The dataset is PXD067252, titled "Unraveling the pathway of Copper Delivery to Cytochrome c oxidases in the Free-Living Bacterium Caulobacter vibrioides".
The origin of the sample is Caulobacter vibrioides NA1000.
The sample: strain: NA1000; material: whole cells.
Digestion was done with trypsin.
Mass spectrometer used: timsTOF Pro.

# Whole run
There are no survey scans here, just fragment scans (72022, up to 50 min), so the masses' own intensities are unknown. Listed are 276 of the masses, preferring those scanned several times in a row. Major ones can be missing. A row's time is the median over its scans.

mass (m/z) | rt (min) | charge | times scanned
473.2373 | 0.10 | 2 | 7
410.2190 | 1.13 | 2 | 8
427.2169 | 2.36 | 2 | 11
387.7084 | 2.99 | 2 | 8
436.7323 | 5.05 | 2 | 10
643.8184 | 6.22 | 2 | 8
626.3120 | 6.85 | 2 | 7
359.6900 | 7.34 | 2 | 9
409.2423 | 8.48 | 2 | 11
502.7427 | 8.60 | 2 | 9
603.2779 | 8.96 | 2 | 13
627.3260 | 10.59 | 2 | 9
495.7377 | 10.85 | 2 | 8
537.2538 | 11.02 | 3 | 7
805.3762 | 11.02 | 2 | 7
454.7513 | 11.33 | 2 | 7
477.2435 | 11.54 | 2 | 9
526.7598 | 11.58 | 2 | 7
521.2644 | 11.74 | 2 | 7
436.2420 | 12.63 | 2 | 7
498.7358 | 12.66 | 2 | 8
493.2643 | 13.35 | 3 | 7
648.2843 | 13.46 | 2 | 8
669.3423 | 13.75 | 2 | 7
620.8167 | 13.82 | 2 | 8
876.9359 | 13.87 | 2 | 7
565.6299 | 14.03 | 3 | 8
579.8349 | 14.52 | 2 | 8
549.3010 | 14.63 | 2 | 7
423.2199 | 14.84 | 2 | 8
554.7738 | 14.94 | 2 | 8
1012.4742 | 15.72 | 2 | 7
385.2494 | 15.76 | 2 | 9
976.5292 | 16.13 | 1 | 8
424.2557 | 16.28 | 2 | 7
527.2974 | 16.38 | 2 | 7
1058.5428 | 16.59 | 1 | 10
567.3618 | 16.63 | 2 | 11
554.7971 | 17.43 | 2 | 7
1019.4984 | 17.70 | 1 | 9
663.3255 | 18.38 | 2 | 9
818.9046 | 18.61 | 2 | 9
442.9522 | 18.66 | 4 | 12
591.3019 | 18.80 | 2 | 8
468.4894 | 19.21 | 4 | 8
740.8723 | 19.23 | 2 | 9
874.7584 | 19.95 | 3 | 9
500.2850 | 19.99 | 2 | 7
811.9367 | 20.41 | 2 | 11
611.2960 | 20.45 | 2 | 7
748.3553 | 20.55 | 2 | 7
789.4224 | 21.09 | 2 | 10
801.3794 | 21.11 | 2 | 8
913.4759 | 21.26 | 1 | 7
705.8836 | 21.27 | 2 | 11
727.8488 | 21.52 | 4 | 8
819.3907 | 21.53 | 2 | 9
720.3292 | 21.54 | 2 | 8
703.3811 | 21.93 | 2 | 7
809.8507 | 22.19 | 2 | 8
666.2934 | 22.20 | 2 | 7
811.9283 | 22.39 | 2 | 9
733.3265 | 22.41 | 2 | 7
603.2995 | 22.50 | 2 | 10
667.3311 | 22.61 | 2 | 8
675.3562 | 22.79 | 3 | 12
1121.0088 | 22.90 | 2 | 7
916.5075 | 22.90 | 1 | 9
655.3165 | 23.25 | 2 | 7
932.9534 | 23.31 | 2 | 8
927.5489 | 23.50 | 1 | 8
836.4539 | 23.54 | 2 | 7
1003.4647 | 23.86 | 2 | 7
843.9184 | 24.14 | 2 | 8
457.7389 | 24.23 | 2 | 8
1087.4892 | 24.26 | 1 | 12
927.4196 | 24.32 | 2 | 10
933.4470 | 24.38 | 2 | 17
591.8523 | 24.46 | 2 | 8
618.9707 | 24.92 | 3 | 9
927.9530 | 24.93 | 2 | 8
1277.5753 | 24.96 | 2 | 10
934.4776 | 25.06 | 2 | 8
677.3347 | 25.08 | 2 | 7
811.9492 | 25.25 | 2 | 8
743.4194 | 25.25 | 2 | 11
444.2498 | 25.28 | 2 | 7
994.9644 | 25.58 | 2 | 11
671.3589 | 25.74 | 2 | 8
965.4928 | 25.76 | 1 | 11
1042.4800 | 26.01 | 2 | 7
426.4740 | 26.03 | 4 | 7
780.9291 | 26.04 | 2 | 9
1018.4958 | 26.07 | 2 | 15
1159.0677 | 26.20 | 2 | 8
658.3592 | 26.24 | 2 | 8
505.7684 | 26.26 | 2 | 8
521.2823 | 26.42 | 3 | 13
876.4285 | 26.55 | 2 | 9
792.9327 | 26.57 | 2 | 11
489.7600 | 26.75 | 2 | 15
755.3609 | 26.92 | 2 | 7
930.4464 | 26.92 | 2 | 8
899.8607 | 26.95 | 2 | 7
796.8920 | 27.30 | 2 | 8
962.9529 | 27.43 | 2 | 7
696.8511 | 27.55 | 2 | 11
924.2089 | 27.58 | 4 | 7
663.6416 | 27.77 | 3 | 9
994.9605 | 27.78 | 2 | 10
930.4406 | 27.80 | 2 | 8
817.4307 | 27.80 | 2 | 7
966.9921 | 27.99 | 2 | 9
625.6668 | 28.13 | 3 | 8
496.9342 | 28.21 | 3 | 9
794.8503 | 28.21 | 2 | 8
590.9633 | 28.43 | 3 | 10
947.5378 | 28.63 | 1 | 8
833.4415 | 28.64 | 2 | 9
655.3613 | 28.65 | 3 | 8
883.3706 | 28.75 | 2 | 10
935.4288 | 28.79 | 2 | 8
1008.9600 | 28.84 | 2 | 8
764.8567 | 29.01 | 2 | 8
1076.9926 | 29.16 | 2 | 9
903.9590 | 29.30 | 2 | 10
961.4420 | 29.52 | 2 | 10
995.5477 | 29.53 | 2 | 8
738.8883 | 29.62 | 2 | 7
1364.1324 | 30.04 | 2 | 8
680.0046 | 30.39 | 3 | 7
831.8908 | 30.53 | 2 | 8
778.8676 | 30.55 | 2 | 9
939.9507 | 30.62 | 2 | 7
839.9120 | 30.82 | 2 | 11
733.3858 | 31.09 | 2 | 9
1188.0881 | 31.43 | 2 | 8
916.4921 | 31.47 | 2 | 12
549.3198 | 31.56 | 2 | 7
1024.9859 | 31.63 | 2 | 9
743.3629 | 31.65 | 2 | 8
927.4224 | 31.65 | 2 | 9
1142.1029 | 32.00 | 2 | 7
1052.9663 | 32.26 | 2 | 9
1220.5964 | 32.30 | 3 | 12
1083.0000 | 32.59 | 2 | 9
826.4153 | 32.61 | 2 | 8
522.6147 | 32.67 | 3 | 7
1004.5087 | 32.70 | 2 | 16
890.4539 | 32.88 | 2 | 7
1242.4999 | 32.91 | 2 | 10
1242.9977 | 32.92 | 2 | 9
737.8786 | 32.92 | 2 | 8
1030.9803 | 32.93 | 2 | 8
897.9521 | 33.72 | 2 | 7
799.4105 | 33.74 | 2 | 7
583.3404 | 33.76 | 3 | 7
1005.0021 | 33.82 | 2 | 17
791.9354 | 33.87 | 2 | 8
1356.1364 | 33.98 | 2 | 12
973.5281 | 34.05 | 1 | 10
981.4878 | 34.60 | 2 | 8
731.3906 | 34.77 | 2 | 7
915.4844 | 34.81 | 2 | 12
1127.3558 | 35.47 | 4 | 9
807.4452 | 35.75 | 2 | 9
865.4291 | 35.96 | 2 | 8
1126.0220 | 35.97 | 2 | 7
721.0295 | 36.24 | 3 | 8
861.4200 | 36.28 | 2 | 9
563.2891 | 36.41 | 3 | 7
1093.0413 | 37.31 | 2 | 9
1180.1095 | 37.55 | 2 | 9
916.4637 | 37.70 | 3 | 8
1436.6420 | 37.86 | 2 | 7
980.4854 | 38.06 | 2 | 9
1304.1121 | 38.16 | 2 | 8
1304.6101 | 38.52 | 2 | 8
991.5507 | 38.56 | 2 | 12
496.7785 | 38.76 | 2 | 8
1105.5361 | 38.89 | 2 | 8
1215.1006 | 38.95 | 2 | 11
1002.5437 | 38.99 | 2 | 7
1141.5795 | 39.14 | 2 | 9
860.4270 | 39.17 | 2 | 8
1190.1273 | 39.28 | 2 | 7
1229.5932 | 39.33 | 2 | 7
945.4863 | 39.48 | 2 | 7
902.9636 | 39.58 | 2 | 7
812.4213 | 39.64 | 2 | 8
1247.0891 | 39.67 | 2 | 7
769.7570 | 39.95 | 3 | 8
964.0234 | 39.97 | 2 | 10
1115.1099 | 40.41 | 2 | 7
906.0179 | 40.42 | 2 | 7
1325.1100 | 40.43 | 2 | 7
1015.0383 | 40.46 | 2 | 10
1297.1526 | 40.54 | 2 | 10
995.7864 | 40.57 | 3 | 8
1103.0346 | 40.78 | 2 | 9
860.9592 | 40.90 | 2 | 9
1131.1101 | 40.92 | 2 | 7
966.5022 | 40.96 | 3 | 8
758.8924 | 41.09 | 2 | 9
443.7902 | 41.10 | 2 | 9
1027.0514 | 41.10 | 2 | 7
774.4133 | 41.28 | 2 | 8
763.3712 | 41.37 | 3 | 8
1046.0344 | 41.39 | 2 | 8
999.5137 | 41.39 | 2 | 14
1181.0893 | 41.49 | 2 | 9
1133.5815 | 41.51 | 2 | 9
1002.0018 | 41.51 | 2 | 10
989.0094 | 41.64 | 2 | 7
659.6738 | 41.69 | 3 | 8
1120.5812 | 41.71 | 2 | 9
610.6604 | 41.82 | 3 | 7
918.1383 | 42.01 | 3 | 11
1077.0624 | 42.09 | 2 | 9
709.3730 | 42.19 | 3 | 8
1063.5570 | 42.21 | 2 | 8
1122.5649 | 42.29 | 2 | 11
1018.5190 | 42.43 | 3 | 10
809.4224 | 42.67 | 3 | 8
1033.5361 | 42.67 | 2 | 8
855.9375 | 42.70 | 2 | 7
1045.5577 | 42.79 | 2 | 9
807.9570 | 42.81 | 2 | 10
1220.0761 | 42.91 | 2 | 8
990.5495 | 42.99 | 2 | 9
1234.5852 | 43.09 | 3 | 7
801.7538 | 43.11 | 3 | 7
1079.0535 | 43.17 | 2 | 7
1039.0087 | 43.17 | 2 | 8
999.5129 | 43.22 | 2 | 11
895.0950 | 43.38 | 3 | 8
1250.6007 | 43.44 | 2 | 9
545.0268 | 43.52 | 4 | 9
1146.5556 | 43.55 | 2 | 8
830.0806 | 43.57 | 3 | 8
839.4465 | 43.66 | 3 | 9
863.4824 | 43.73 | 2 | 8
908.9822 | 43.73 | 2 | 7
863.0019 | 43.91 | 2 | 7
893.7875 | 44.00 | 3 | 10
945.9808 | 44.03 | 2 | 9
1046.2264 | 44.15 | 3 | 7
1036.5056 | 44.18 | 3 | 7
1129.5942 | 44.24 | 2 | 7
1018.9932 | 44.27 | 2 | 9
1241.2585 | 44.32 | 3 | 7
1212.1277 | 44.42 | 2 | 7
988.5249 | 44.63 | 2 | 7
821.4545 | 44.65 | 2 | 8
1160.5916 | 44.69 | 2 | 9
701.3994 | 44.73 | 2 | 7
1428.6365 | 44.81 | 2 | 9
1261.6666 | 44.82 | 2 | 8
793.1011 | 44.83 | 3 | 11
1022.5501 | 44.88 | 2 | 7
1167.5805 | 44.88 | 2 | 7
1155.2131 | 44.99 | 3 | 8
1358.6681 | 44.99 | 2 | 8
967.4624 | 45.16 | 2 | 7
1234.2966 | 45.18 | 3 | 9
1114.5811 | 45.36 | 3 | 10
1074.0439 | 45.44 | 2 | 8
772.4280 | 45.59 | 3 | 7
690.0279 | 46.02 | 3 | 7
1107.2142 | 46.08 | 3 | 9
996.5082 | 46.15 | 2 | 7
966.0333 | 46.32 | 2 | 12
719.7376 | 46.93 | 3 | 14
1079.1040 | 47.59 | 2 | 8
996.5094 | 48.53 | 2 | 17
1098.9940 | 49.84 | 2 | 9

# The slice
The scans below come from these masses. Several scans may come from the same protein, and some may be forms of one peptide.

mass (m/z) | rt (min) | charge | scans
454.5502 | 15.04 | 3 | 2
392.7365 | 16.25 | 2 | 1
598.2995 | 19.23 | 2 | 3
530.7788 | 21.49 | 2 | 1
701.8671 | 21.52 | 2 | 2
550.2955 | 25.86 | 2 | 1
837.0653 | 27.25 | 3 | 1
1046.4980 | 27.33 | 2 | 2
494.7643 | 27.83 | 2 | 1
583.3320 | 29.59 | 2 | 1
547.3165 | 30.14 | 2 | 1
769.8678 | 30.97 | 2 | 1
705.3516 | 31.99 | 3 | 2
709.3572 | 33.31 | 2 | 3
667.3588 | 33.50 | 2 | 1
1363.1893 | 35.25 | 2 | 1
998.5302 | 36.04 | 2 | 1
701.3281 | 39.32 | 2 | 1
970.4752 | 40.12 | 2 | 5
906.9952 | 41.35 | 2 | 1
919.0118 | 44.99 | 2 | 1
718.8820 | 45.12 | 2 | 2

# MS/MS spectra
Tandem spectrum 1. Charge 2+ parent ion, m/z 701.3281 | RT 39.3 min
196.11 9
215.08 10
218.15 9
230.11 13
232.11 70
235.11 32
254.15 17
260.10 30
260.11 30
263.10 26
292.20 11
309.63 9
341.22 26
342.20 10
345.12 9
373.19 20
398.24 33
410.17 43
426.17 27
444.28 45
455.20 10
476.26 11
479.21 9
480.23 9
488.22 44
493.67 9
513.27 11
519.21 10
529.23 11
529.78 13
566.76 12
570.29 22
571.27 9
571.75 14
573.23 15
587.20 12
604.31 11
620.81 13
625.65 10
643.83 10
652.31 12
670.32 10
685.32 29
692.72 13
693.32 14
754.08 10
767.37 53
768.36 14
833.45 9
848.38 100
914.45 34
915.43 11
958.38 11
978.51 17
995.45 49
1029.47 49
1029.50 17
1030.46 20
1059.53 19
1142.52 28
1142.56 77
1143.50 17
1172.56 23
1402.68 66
Identified fragments: 444.28 [y(4)] | 604.31 [y(5)] | 767.37 [y(6)] | 914.45 [y(7)] | 1029.47 [y(8)] | 1142.56 [y(9)] | 260.11 [b(2)] | 373.19 [b(3)] | 488.22 [b(4)] | 958.38 [b(7)] | 232.11 [a(2)] | 345.12 [internal C(cam)PS] | 426.17 [internal DFY]
Candidate peptides:
  C(cam)VLDFYC(cam)PSLK (secure, 99%)

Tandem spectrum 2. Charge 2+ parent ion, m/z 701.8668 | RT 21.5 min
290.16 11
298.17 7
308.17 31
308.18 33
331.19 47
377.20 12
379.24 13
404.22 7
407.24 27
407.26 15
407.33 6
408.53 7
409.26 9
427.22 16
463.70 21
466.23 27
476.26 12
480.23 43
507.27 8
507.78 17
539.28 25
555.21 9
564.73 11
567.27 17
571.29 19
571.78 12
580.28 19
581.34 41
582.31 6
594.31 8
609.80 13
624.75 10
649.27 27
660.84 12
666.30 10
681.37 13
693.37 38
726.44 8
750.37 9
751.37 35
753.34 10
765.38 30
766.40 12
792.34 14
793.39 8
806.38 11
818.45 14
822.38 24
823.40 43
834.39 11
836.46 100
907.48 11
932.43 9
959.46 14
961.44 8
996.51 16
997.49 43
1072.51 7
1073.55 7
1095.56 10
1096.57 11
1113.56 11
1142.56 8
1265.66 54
Identified fragments: 331.19 [y(3)] | 581.34 [y(5)] | 836.46 [y(8)] | 996.51 [y(9)] | 1095.56 [y(10)] | 1265.66 [y(12)] | 308.17 [b(3)] | 407.24 [b(4)] | 567.27 [b(5)] | 751.37 [b(7)] | 822.38 [b(8)] | 959.46 [b(9)] | 480.23 [b(9)++] | 580.28 [b(11)++] | 818.45 [y(8)-H2O] | 539.28 [y(10)-H2O++] | 290.16 [b(3)-H2O] | 571.29 [b(11)-H2O++] | 379.24 [a(4)] | 298.17 [internal ISP]
Candidate peptides:
  HGLVC(cam)PSAHISPK (secure, 99%)

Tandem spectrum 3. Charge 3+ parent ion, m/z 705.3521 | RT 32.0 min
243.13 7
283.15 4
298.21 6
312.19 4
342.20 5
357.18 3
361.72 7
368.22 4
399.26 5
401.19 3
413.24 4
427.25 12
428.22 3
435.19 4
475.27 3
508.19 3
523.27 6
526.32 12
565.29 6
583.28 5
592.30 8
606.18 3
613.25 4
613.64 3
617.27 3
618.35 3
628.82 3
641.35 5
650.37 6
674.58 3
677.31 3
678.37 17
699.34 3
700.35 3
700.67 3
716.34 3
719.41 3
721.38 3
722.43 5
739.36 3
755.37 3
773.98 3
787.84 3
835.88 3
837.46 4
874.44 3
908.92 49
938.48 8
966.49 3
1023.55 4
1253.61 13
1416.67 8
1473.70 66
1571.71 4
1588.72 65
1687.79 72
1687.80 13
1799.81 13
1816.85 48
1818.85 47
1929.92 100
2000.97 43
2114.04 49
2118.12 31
Identified fragments: 523.27 [y(8)++] | 1253.61 [y(10)] | 1416.67 [y(11)] | 1473.70 [y(12)] | 1588.72 [y(13)] | 1687.79 [y(14)] | 1816.85 [y(15)] | 908.92 [y(15)++] | 1929.92 [y(16)] | 2000.97 [y(17)] | 298.21 [b(3)] | 427.25 [b(4)] | 526.32 [b(5)] | 641.35 [b(6)] | 583.28 [y(9)-NH3++] | 1571.71 [y(13)-NH3] | 835.88 [y(14)-NH3++] | 1799.81 [y(15)-NH3] | 399.26 [a(4)] | 699.34 [p-H2O+++] | 2114.04 [p] | 243.13 [internal IE] | 342.20 [internal IEV] | 357.18 [internal INE] | 413.24 [internal AIEV]
Candidate peptides:
  LAIEVDGYAHC(cam)INERPTR (secure, 99%)

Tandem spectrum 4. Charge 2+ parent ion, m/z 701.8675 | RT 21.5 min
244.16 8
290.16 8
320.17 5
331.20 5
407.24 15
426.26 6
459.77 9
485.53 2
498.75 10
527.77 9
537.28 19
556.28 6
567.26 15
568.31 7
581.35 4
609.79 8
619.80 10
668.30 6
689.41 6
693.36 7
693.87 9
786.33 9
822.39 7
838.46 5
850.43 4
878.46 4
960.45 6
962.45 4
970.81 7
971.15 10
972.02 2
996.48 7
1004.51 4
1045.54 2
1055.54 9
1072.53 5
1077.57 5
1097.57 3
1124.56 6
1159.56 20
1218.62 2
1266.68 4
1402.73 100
Same precursor as scan 2 and at about the same time. Recurring here: scan 2's b(4), b(5), b(8), y(3) and y(5).
Identified fragments: 244.16 [y(2)] | 331.20 [y(3)] | 581.35 [y(5)] | 996.48 [y(9)] | 498.75 [y(9)++] | 407.24 [b(4)] | 567.26 [b(5)] | 822.39 [b(8)] | 1072.53 [b(10)] | 1159.56 [b(11)] | 1077.57 [y(10)-H2O] | 290.16 [b(3)-H2O] | 527.77 [b(10)-H2O++] | 619.80 [b(12)-H2O++] | 693.36 [p-NH3++]
Candidate peptides:
  HGLVC(cam)PSAHISPK (probable, 90%)

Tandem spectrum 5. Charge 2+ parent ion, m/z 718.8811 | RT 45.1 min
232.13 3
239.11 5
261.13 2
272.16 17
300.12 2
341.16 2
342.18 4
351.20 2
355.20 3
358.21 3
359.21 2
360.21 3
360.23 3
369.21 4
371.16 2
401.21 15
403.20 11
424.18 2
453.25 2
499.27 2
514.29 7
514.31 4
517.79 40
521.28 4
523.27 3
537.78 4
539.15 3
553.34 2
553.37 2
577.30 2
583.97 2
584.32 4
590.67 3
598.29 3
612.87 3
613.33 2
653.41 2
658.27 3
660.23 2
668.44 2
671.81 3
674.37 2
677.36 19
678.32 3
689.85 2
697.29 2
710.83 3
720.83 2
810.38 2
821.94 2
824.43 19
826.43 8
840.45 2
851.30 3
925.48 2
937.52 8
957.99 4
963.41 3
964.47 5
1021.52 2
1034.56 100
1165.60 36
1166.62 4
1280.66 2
Identified fragments: 401.21 [y(3)] | 514.29 [y(4)] | 677.36 [y(5)] | 824.43 [y(6)] | 937.52 [y(7)] | 1034.56 [y(8)] | 517.79 [y(8)++] | 1165.60 [y(9)] | 272.16 [b(3)] | 403.20 [b(4)] | 613.33 [b(6)] | 342.18 [internal IMP] | 358.21 [internal PIF]
Candidate peptides:
  SAIMPIFYIPER (secure, 99%)

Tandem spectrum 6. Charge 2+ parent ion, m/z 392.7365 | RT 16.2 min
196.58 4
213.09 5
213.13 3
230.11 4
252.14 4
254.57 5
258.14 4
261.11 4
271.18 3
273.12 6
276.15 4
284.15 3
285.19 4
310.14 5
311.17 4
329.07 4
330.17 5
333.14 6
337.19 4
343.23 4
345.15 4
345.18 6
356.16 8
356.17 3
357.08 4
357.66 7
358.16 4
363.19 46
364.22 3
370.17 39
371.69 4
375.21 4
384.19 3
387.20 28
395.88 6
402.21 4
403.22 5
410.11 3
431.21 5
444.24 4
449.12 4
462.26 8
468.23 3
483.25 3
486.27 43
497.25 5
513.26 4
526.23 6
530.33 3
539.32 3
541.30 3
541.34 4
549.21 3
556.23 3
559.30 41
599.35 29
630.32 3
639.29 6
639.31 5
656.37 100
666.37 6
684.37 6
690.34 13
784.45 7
Identified fragments: 387.20 [y(3)] | 486.27 [y(4)] | 599.35 [y(5)] | 656.37 [y(6)] | 273.12 [y(2)-NH3] | 370.17 [y(3)-NH3] | 213.09 [internal PD]
Candidate peptides:
  KGIVPDR (probable, 95%)

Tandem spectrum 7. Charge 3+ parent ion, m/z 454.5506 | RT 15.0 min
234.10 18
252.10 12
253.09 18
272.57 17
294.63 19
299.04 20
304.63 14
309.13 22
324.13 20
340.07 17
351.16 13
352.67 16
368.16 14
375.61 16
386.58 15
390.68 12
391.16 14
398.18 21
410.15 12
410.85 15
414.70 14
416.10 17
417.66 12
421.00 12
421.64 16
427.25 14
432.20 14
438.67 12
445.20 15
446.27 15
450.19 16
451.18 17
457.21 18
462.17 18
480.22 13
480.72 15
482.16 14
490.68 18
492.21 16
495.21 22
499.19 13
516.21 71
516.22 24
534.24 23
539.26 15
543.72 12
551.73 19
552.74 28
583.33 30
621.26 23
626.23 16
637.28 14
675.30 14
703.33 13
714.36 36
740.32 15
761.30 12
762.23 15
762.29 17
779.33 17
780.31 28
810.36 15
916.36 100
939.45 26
Identified fragments: 583.33 [y(5)] | 714.36 [y(6)] | 414.70 [y(7)++] | 309.13 [b(4)] | 534.24 [b(6)] | 779.33 [b(8)] | 516.21 [b(10)++] | 551.73 [b(11)++] | 939.45 [y(8)-NH3] | 234.10 [b(3)-H2O] | 761.30 [b(8)-H2O] | 762.29 [b(8)-NH3]
Candidate peptides:
  GGHGPQNMHDAIK (secure, 99%)

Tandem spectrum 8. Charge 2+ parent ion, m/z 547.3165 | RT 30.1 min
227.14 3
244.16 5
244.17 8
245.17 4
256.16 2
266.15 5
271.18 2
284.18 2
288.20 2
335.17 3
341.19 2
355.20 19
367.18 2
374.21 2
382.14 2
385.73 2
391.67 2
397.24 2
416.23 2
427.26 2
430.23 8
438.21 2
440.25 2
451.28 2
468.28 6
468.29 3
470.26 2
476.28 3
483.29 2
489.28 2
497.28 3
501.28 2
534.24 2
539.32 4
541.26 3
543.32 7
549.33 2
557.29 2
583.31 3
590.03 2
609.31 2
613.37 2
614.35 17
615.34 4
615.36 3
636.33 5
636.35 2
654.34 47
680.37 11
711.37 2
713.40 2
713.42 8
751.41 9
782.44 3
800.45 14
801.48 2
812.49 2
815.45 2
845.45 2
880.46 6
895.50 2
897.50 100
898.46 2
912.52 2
Identified fragments: 244.17 [y(2)] | 430.23 [y(4)] | 543.32 [y(5)] | 614.35 [y(6)] | 713.42 [y(7)] | 800.45 [y(8)] | 897.50 [y(9)] | 227.14 [y(2)-NH3] | 341.19 [y(3)-H2O] | 782.44 [y(8)-H2O] | 440.25 [y(9)-H2O++] | 355.20 [internal PSVA] | 468.28 [internal PSVAI] | 539.32 [internal PSVAIA]
Candidate peptides:
  PVPSVAIADPK (secure, 99%)

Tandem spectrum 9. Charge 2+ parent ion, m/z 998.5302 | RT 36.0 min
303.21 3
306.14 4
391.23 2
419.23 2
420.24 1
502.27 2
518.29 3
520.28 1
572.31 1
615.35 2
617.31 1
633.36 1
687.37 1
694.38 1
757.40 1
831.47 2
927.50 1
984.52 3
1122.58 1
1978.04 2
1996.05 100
Identified fragments: 572.31 [y(6)] | 757.40 [y(9)] | 927.50 [y(11)] | 984.52 [y(12)] | 520.28 [b(5)] | 633.36 [b(6)] | 617.31 [y(14)-NH3++] | 502.27 [b(5)-H2O] | 615.35 [b(6)-H2O] | 1996.05 [p]
Candidate peptides:
  YAVSVIIEHGGLGGATAGAPR (probable, 90%)

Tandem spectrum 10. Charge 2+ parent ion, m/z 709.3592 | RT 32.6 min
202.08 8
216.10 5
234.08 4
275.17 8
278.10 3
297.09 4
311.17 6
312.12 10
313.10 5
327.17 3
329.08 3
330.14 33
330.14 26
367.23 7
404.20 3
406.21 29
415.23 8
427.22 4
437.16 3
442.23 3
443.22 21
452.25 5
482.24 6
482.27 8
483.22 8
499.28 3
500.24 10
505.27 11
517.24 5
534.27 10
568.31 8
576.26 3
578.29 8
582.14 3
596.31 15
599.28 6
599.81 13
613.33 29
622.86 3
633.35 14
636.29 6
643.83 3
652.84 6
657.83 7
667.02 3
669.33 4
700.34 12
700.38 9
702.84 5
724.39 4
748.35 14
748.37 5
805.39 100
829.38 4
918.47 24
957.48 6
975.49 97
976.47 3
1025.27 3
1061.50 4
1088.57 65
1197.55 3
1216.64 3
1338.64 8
Identified fragments: 275.17 [y(3)] | 406.21 [y(4)] | 534.27 [y(5)] | 633.35 [y(6)] | 748.37 [y(7)] | 805.39 [y(8)] | 918.47 [y(9)] | 975.49 [y(10)] | 1088.57 [y(11)] | 1216.64 [y(12)] | 202.08 [b(2)] | 330.14 [b(3)] | 443.22 [b(4)] | 500.24 [b(5)] | 613.33 [b(6)] | 517.24 [y(5)-NH3] | 957.48 [y(10)-H2O] | 599.81 [y(12)-H2O++] | 643.83 [y(13)-NH3++] | 482.24 [b(5)-H2O] | 483.22 [b(5)-NH3] | 596.31 [b(6)-NH3] | 1197.55 [b(12)-NH3] | 415.23 [a(4)]
Candidate peptides:
  NSQLGLGDVQMAGK (secure, 99%)

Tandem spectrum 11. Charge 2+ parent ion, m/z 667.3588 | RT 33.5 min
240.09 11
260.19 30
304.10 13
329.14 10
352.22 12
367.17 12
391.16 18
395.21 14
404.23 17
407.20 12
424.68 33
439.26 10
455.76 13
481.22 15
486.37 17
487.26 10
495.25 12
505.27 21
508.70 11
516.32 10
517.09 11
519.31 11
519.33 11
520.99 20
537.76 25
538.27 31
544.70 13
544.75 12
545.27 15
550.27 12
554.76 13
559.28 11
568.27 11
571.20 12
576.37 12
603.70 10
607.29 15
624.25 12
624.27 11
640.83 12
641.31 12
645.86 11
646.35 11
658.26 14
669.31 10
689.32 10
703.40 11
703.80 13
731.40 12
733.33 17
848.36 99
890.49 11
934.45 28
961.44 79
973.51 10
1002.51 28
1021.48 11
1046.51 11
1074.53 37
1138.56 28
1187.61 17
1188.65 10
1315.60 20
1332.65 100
Identified fragments: 260.19 [y(2)] | 486.37 [y(4)] | 890.49 [y(8)] | 545.27 [b(5)] | 733.33 [b(7)] | 367.17 [b(7)++] | 848.36 [b(8)] | 424.68 [b(8)++] | 961.44 [b(9)] | 481.22 [b(9)++] | 1074.53 [b(10)] | 537.76 [b(10)++] | 1187.61 [b(11)] | 304.10 [internal GMD] | 391.16 [internal TTGM]
Candidate peptides:
  GRETTGMDILLK (secure, 99%)

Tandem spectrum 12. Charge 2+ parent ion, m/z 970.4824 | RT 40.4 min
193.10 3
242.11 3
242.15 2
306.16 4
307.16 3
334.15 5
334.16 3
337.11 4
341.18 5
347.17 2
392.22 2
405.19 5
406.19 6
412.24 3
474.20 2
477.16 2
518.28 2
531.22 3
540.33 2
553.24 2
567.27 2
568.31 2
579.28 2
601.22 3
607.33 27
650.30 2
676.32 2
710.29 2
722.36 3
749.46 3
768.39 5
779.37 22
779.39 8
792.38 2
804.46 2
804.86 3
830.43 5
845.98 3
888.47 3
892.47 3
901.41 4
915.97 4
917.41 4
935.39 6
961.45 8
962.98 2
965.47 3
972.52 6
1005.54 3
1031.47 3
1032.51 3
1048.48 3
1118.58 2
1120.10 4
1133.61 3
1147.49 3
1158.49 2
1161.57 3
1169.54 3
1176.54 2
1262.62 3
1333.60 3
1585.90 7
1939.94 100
Identified fragments: 607.33 [y(5)] | 722.36 [y(6)] | 779.37 [y(7)] | 892.47 [y(8)] | 1005.54 [y(9)] | 1133.61 [y(10)] | 1262.62 [y(11)] | 768.39 [y(13)++] | 334.15 [b(2)] | 405.19 [b(3)] | 518.28 [b(4)] | 935.39 [b(7)] | 1048.48 [b(8)] | 1161.57 [b(9)] | 1333.60 [b(11)] | 917.41 [b(7)-H2O] | 1031.47 [b(8)-NH3] | 306.16 [a(2)] | 961.45 [p-H2O++] | 1939.94 [p] | 474.20 [internal ALC(cam)E] | 531.22 [internal LC(cam)EQ]
Candidate peptides:
  FWALC(cam)EQLIGDPTPHR (secure, 99%)

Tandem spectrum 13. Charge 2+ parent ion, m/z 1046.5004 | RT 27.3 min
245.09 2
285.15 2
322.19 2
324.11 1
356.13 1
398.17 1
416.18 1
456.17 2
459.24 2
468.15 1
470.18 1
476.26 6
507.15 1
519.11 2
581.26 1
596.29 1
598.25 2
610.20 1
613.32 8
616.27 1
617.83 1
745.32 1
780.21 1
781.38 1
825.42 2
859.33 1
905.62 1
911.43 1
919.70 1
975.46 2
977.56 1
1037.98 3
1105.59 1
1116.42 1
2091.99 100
Identified fragments: 322.19 [y(2)] | 476.26 [y(4)] | 613.32 [y(5)] | 1105.59 [y(9)] | 975.46 [y(17)++] | 616.27 [b(7)] | 859.33 [b(9)] | 1116.42 [b(11)] | 459.24 [y(4)-NH3] | 596.29 [y(5)-NH3] | 598.25 [b(7)-H2O] | 1037.98 [p-NH3++] | 2091.99 [p]
Candidate peptides:
  AAEGDATQDQELLHHPGFR (probable, 90%)

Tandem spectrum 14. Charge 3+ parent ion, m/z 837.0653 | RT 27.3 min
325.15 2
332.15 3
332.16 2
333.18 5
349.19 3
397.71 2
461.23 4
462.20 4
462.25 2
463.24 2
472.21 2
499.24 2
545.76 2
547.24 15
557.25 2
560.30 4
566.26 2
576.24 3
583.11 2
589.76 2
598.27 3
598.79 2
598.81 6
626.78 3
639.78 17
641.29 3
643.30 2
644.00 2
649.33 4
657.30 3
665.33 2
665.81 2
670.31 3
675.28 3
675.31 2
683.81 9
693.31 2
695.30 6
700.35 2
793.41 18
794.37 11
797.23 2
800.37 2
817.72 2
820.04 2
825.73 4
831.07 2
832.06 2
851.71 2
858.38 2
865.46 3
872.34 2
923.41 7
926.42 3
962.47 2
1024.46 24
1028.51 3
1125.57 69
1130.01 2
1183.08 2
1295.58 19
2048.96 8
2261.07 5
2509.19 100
Identified fragments: 333.18 [y(3)] | 461.23 [y(4)] | 560.30 [y(5)] | 349.19 [y(6)++] | 397.71 [y(7)++] | 865.46 [y(8)] | 1028.51 [y(9)] | 1125.57 [y(10)] | 598.81 [y(11)++] | 649.33 [y(12)++] | 1130.01 [y(21)++] | 566.26 [b(5)] | 695.30 [b(6)] | 794.37 [b(7)] | 923.41 [b(8)] | 462.20 [b(8)++] | 1024.46 [b(9)] | 657.30 [b(12)++] | 858.38 [b(16)++] | 2048.96 [b(19)] | 547.24 [b(10)-H2O++] | 1295.58 [b(12)-H2O] | 683.81 [b(13)-H2O++] | 831.07 [p-H2O+++] | 2509.19 [p] | 332.16 [internal APY] | 462.25 [internal PHVQ]
Candidate peptides:
  HLGEEEVETSTTAPYAPHVQADK (secure, 99%)

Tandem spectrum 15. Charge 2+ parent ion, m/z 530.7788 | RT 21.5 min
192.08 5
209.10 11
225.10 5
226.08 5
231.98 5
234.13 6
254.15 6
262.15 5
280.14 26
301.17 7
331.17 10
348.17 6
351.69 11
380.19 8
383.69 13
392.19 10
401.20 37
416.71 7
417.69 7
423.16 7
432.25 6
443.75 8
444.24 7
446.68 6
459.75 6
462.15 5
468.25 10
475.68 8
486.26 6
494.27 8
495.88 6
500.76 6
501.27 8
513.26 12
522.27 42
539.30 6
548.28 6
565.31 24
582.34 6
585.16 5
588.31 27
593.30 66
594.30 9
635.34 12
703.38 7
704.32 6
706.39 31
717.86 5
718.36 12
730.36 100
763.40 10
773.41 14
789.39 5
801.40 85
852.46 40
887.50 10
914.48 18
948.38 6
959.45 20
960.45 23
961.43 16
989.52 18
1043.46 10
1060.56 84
Identified fragments: 468.25 [y(5)] | 852.46 [y(9)] | 989.52 [y(10)] | 209.10 [b(2)] | 280.14 [b(3)] | 593.30 [b(6)] | 730.36 [b(7)] | 801.40 [b(8)] | 401.20 [b(8)++] | 914.48 [b(9)] | 486.26 [b(10)++] | 763.40 [y(8)-H2O] | 565.31 [a(6)] | 773.41 [a(8)] | 522.27 [p-NH3++] | 1060.56 [p] | 380.19 [internal ELH]
Candidate peptides:
  AHAAELHAIGA (secure, 99%)

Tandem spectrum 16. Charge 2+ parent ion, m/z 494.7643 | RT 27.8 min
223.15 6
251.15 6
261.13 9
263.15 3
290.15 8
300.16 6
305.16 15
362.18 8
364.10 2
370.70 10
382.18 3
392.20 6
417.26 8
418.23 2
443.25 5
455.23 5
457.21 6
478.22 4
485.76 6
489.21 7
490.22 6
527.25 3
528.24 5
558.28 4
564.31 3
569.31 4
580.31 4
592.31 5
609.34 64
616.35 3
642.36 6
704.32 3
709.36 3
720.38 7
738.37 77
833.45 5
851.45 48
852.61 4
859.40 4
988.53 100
Identified fragments: 609.34 [y(5)] | 738.37 [y(6)] | 851.45 [y(7)] | 251.15 [b(2)] | 580.31 [b(5)] | 305.16 [y(2)-NH3] | 392.20 [y(3)-NH3] | 592.31 [y(5)-NH3] | 720.38 [y(6)-H2O] | 833.45 [y(7)-H2O] | 362.18 [b(3)-H2O] | 223.15 [a(2)] | 485.76 [p-H2O++] | 988.53 [p] | 443.25 [internal LELS]
Candidate peptides:
  HLELSSFR (secure, 99%)

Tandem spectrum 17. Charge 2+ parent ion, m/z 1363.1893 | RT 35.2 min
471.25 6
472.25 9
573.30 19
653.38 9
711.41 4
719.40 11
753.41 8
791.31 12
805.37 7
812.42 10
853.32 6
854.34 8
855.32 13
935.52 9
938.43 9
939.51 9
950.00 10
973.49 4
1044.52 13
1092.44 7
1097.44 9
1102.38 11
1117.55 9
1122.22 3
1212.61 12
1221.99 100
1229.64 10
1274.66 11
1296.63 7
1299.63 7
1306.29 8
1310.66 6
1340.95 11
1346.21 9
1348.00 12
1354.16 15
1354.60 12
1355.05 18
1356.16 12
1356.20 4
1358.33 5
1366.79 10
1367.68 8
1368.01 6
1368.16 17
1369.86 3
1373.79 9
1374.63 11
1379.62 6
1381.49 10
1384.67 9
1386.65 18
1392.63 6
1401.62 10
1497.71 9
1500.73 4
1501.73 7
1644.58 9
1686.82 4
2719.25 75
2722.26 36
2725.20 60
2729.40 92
Identified fragments: 472.25 [y(4)] | 573.30 [y(5)] | 805.37 [y(7)] | 973.49 [y(9)] | 1044.52 [y(10)] | 1299.63 [y(13)] | 1497.71 [y(15)] | 1212.61 [y(25)++] | 753.41 [b(8)] | 935.52 [b(10)-H2O] | 1354.16 [p-H2O++]
Candidate peptides:
  LSTPPASVVTSTSPTPSAAPAMTTPAER (probable, 90%)

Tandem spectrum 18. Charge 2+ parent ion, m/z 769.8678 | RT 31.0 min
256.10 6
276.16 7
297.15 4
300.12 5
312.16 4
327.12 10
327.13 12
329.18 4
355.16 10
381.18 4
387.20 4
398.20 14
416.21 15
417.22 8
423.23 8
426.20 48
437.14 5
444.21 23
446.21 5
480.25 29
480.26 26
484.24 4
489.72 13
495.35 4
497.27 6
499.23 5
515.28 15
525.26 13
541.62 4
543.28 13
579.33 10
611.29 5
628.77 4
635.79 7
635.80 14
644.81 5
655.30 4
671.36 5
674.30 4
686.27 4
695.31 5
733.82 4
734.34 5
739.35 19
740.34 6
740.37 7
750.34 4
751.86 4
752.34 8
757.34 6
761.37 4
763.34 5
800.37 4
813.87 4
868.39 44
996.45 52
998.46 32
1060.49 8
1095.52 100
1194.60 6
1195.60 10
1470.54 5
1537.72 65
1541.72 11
Identified fragments: 423.23 [y(3)] | 480.26 [y(4)] | 579.33 [y(5)] | 739.35 [y(6)] | 868.39 [y(7)] | 996.45 [y(8)] | 1095.52 [y(9)] | 1194.60 [y(10)] | 734.34 [y(13)++] | 444.21 [b(5)] | 543.28 [b(6)] | 800.37 [b(8)] | 489.72 [y(8)-H2O++] | 327.13 [b(4)-H2O] | 426.20 [b(5)-H2O] | 525.26 [b(6)-H2O] | 416.21 [a(5)] | 515.28 [a(6)]
Candidate peptides:
  AGESVVQEC(cam)VGFTR (secure, 99%)

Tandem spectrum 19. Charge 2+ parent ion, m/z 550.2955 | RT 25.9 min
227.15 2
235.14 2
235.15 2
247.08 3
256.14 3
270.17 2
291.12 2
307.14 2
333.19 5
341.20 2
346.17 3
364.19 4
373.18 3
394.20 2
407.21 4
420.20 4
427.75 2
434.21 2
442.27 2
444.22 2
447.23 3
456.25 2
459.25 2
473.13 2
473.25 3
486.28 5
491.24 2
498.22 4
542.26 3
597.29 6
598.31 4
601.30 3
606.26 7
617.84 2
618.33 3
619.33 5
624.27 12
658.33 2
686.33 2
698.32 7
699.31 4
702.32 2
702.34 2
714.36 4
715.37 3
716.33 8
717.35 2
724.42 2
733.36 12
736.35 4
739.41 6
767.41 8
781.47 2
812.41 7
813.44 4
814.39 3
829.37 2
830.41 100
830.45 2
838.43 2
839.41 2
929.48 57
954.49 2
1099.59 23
Identified fragments: 333.19 [y(2)] | 618.33 [y(4)] | 733.36 [y(5)] | 830.41 [y(6)] | 929.48 [y(7)] | 767.41 [b(7)] | 444.22 [y(3)-H2O] | 716.33 [y(5)-NH3] | 812.41 [y(6)-H2O] | 739.41 [a(7)] | 1099.59 [p]
Candidate peptides:
  GIVPDREWK (secure, 99%)

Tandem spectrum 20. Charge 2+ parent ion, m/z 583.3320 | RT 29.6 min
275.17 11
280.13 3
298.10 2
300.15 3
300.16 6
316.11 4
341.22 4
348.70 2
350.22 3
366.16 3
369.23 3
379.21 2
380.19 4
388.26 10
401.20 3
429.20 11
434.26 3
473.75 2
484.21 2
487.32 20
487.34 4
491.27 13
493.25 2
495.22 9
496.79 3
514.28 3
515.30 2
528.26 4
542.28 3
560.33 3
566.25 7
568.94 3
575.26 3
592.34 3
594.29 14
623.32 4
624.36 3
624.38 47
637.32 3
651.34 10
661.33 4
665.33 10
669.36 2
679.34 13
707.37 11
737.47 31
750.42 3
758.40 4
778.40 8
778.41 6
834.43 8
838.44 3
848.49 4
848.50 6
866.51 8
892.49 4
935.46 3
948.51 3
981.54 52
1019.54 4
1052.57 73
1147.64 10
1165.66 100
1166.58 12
Identified fragments: 275.17 [y(3)] | 388.26 [y(4)] | 487.32 [y(5)] | 624.38 [y(6)] | 737.47 [y(7)] | 369.23 [y(7)++] | 866.51 [y(8)] | 981.54 [y(9)] | 491.27 [y(9)++] | 1052.57 [y(10)] | 300.16 [b(3)] | 429.20 [b(4)] | 542.28 [b(5)] | 679.34 [b(6)] | 778.41 [b(7)] | 948.51 [b(9)] | 1019.54 [b(10)] | 848.50 [y(8)-H2O] | 661.33 [b(6)-H2O] | 401.20 [a(4)] | 514.28 [a(5)] | 651.34 [a(6)] | 1165.66 [p] | 298.10 [internal ADE-H2O] | 316.11 [internal ADE] | 341.22 [internal VIGA] | 380.19 [internal ELH] | 495.22 [internal DELH]
Candidate peptides:
  LADELHVIGAK (secure, 99%)

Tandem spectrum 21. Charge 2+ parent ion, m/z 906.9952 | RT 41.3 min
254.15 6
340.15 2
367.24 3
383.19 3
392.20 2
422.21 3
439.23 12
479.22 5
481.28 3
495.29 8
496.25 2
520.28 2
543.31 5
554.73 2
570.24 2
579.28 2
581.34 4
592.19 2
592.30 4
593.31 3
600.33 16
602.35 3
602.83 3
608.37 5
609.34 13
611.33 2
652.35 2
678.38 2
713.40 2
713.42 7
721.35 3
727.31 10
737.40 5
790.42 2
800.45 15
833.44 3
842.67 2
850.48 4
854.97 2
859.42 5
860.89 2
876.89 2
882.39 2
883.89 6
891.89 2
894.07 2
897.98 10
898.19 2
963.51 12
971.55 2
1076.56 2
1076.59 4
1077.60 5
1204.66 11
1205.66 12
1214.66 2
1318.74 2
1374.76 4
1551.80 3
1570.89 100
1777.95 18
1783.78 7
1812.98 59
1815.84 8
Identified fragments: 543.31 [y(5)] | 600.33 [y(6)] | 713.42 [y(7)] | 800.45 [y(8)] | 963.51 [y(9)] | 1076.59 [y(10)] | 1204.66 [y(11)] | 602.83 [y(11)++] | 1374.76 [y(13)] | 1570.89 [y(15)] | 340.15 [b(3)] | 439.23 [b(4)] | 496.25 [b(5)] | 609.34 [b(6)] | 737.40 [b(7)] | 850.48 [b(8)] | 422.21 [b(4)-NH3] | 479.22 [b(5)-NH3] | 592.30 [b(6)-NH3] | 833.44 [b(8)-NH3] | 897.98 [p-H2O++] | 1812.98 [p] | 254.15 [internal PVG] | 383.19 [internal LGPD] | 495.29 [internal PVGIQ] | 1077.60 [y(10) isotope] | 1205.66 [y(11) isotope]
Candidate peptides:
  NQPVGIQLYSLGPDLAK (secure, 99%)

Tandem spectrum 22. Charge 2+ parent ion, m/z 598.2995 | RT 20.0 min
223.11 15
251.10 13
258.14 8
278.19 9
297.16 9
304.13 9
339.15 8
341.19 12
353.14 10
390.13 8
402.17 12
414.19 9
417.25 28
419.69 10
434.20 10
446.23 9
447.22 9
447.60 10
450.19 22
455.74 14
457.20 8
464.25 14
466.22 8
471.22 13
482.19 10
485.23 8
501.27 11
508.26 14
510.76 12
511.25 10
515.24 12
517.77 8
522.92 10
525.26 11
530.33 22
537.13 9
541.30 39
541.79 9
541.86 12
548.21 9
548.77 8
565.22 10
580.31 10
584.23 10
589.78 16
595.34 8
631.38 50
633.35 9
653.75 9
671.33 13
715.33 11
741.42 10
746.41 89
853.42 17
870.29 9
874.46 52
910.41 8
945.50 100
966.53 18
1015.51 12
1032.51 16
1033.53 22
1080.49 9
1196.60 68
Identified fragments: 417.25 [y(4)] | 530.33 [y(5)] | 631.38 [y(6)] | 746.41 [y(7)] | 874.46 [y(8)] | 945.50 [y(9)] | 1032.51 [y(10)] | 251.10 [b(2)] | 450.19 [b(4)] | 565.22 [b(5)] | 464.25 [y(9)-H2O++] | 1015.51 [y(10)-NH3] | 508.26 [y(10)-NH3++] | 304.13 [b(3)-H2O] | 548.21 [b(5)-NH3] | 223.11 [a(2)] | 589.78 [p-NH3++]
Candidate peptides:
  YSAQDTIAAQK (secure, 99%)

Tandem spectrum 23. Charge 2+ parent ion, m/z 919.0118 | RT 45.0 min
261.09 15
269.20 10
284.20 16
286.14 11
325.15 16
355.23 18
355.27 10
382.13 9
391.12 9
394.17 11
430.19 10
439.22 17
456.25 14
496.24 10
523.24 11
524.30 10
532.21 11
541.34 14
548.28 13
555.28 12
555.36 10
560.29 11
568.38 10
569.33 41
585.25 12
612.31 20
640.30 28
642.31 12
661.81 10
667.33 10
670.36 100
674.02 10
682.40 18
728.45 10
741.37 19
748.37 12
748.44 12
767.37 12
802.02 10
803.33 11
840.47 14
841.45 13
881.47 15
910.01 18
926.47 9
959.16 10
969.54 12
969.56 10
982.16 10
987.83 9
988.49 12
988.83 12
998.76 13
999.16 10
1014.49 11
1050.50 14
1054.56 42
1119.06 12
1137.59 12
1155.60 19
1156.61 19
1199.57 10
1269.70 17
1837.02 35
Identified fragments: 670.36 [y(7)] | 840.47 [y(9)] | 1155.60 [y(12)] | 456.25 [b(4)] | 569.33 [b(5)] | 682.40 [b(6)] | 1054.56 [b(10)] | 1137.59 [y(12)-H2O] | 325.15 [b(3)-H2O] | 439.22 [b(4)-NH3] | 881.47 [b(8)-NH3] | 541.34 [a(5)] | 910.01 [p-H2O++] | 1837.02 [p] | 1156.61 [y(12) isotope]
Candidate peptides:
  QVDLLITDVGLPGGLNGR (probable, 90%)

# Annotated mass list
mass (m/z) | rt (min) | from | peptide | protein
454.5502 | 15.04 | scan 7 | GGHGPQNMHDAIK | Cell elongation specific D,D-transpeptidase (A0A0H3C8J0)
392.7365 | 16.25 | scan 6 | KGIVPDR | Cell elongation specific D,D-transpeptidase (A0A0H3C8J0)
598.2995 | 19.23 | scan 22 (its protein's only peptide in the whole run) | YSAQDTIAAQK | Urea carboxylase-associated protein 1 (A0A0H3C922) (rests on one peptide)
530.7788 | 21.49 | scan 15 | AHAAELHAIGA | Zinc metalloprotease (A0A0H3C5H5)
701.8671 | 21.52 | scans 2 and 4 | HGLVC(cam)PSAHISPK | Xylose isomerase family protein (A0A0H3C817)
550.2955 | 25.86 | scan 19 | GIVPDREWK | Cell elongation specific D,D-transpeptidase (A0A0H3C8J0)
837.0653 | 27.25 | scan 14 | HLGEEEVETSTTAPYAPHVQADK | histidine kinase (A0A0H3CD01)
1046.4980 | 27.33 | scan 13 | AAEGDATQDQELLHHPGFR | Cell elongation specific D,D-transpeptidase (A0A0H3C8J0)
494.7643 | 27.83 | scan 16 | HLELSSFR | histidine kinase (A0A0H3CD01)
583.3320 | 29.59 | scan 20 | LADELHVIGAK | Xylose isomerase family protein (A0A0H3C817)
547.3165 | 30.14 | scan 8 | PVPSVAIADPK | Zinc metalloprotease (A0A0H3C5H5)
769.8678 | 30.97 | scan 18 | AGESVVQEC(cam)VGFTR | histidine kinase (A0A0H3CD01)
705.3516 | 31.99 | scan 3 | LAIEVDGYAHC(cam)INERPTR | Very short patch repair (Vsr) endonuclease (A0A0H3CDB8)
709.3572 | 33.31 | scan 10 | NSQLGLGDVQMAGK | Cell elongation specific D,D-transpeptidase (A0A0H3C8J0)
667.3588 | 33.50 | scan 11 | GRETTGMDILLK | Xylose isomerase family protein (A0A0H3C817)
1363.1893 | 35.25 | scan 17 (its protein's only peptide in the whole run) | LSTPPASVVTSTSPTPSAAPAMTTPAER | CpxP-related protein (A0A0H3CD80) (rests on one peptide)
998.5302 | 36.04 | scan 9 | YAVSVIIEHGGLGGATAGAPR | Cell elongation specific D,D-transpeptidase (A0A0H3C8J0)
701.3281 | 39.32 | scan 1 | C(cam)VLDFYC(cam)PSLK | Very short patch repair (Vsr) endonuclease (A0A0H3CDB8)
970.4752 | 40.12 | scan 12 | FWALC(cam)EQLIGDPTPHR | Zinc metalloprotease (A0A0H3C5H5)
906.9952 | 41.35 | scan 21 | NQPVGIQLYSLGPDLAK | Xylose isomerase family protein (A0A0H3C817)
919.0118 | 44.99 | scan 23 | QVDLLITDVGLPGGLNGR | histidine kinase (A0A0H3CD01)
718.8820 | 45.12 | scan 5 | SAIMPIFYIPER | Xylose isomerase family protein (A0A0H3C817)

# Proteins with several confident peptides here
- Scans 1 and 3: 2 peptides of Very short patch repair (Vsr) endonuclease (CCNA_02876, A0A0H3CDB8). These scans cover residues 48-76 of its 146 residues.
- Scans 2, 4, 5, 11, 20 and 21: 5 peptides of Xylose isomerase family protein (CCNA_01701, A0A0H3C817). These scans cover residues 53-69, 106-118, 130-152 and 208-219 of its 328 residues.
- Scans 6, 7, 9, 10, 13 and 19: 6 peptides of Cell elongation specific D,D-transpeptidase (CCNA_01615, A0A0H3C8J0). These scans cover residues 190-208, 376-388, 429-438, 537-550 and 591-611 of its 672 residues.
- Scans 8, 12 and 15: 3 peptides of Zinc metalloprotease (CCNA_00251, A0A0H3C5H5). These scans cover residues 148-158, 209-224 and 229-239 of its 239 residues.
- Scans 14, 16, 18 and 23: 4 peptides of histidine kinase (CCNA_03333, A0A0H3CD01). These scans cover residues 210-223, 359-366, 655-677 and 721-738 of its 797 residues.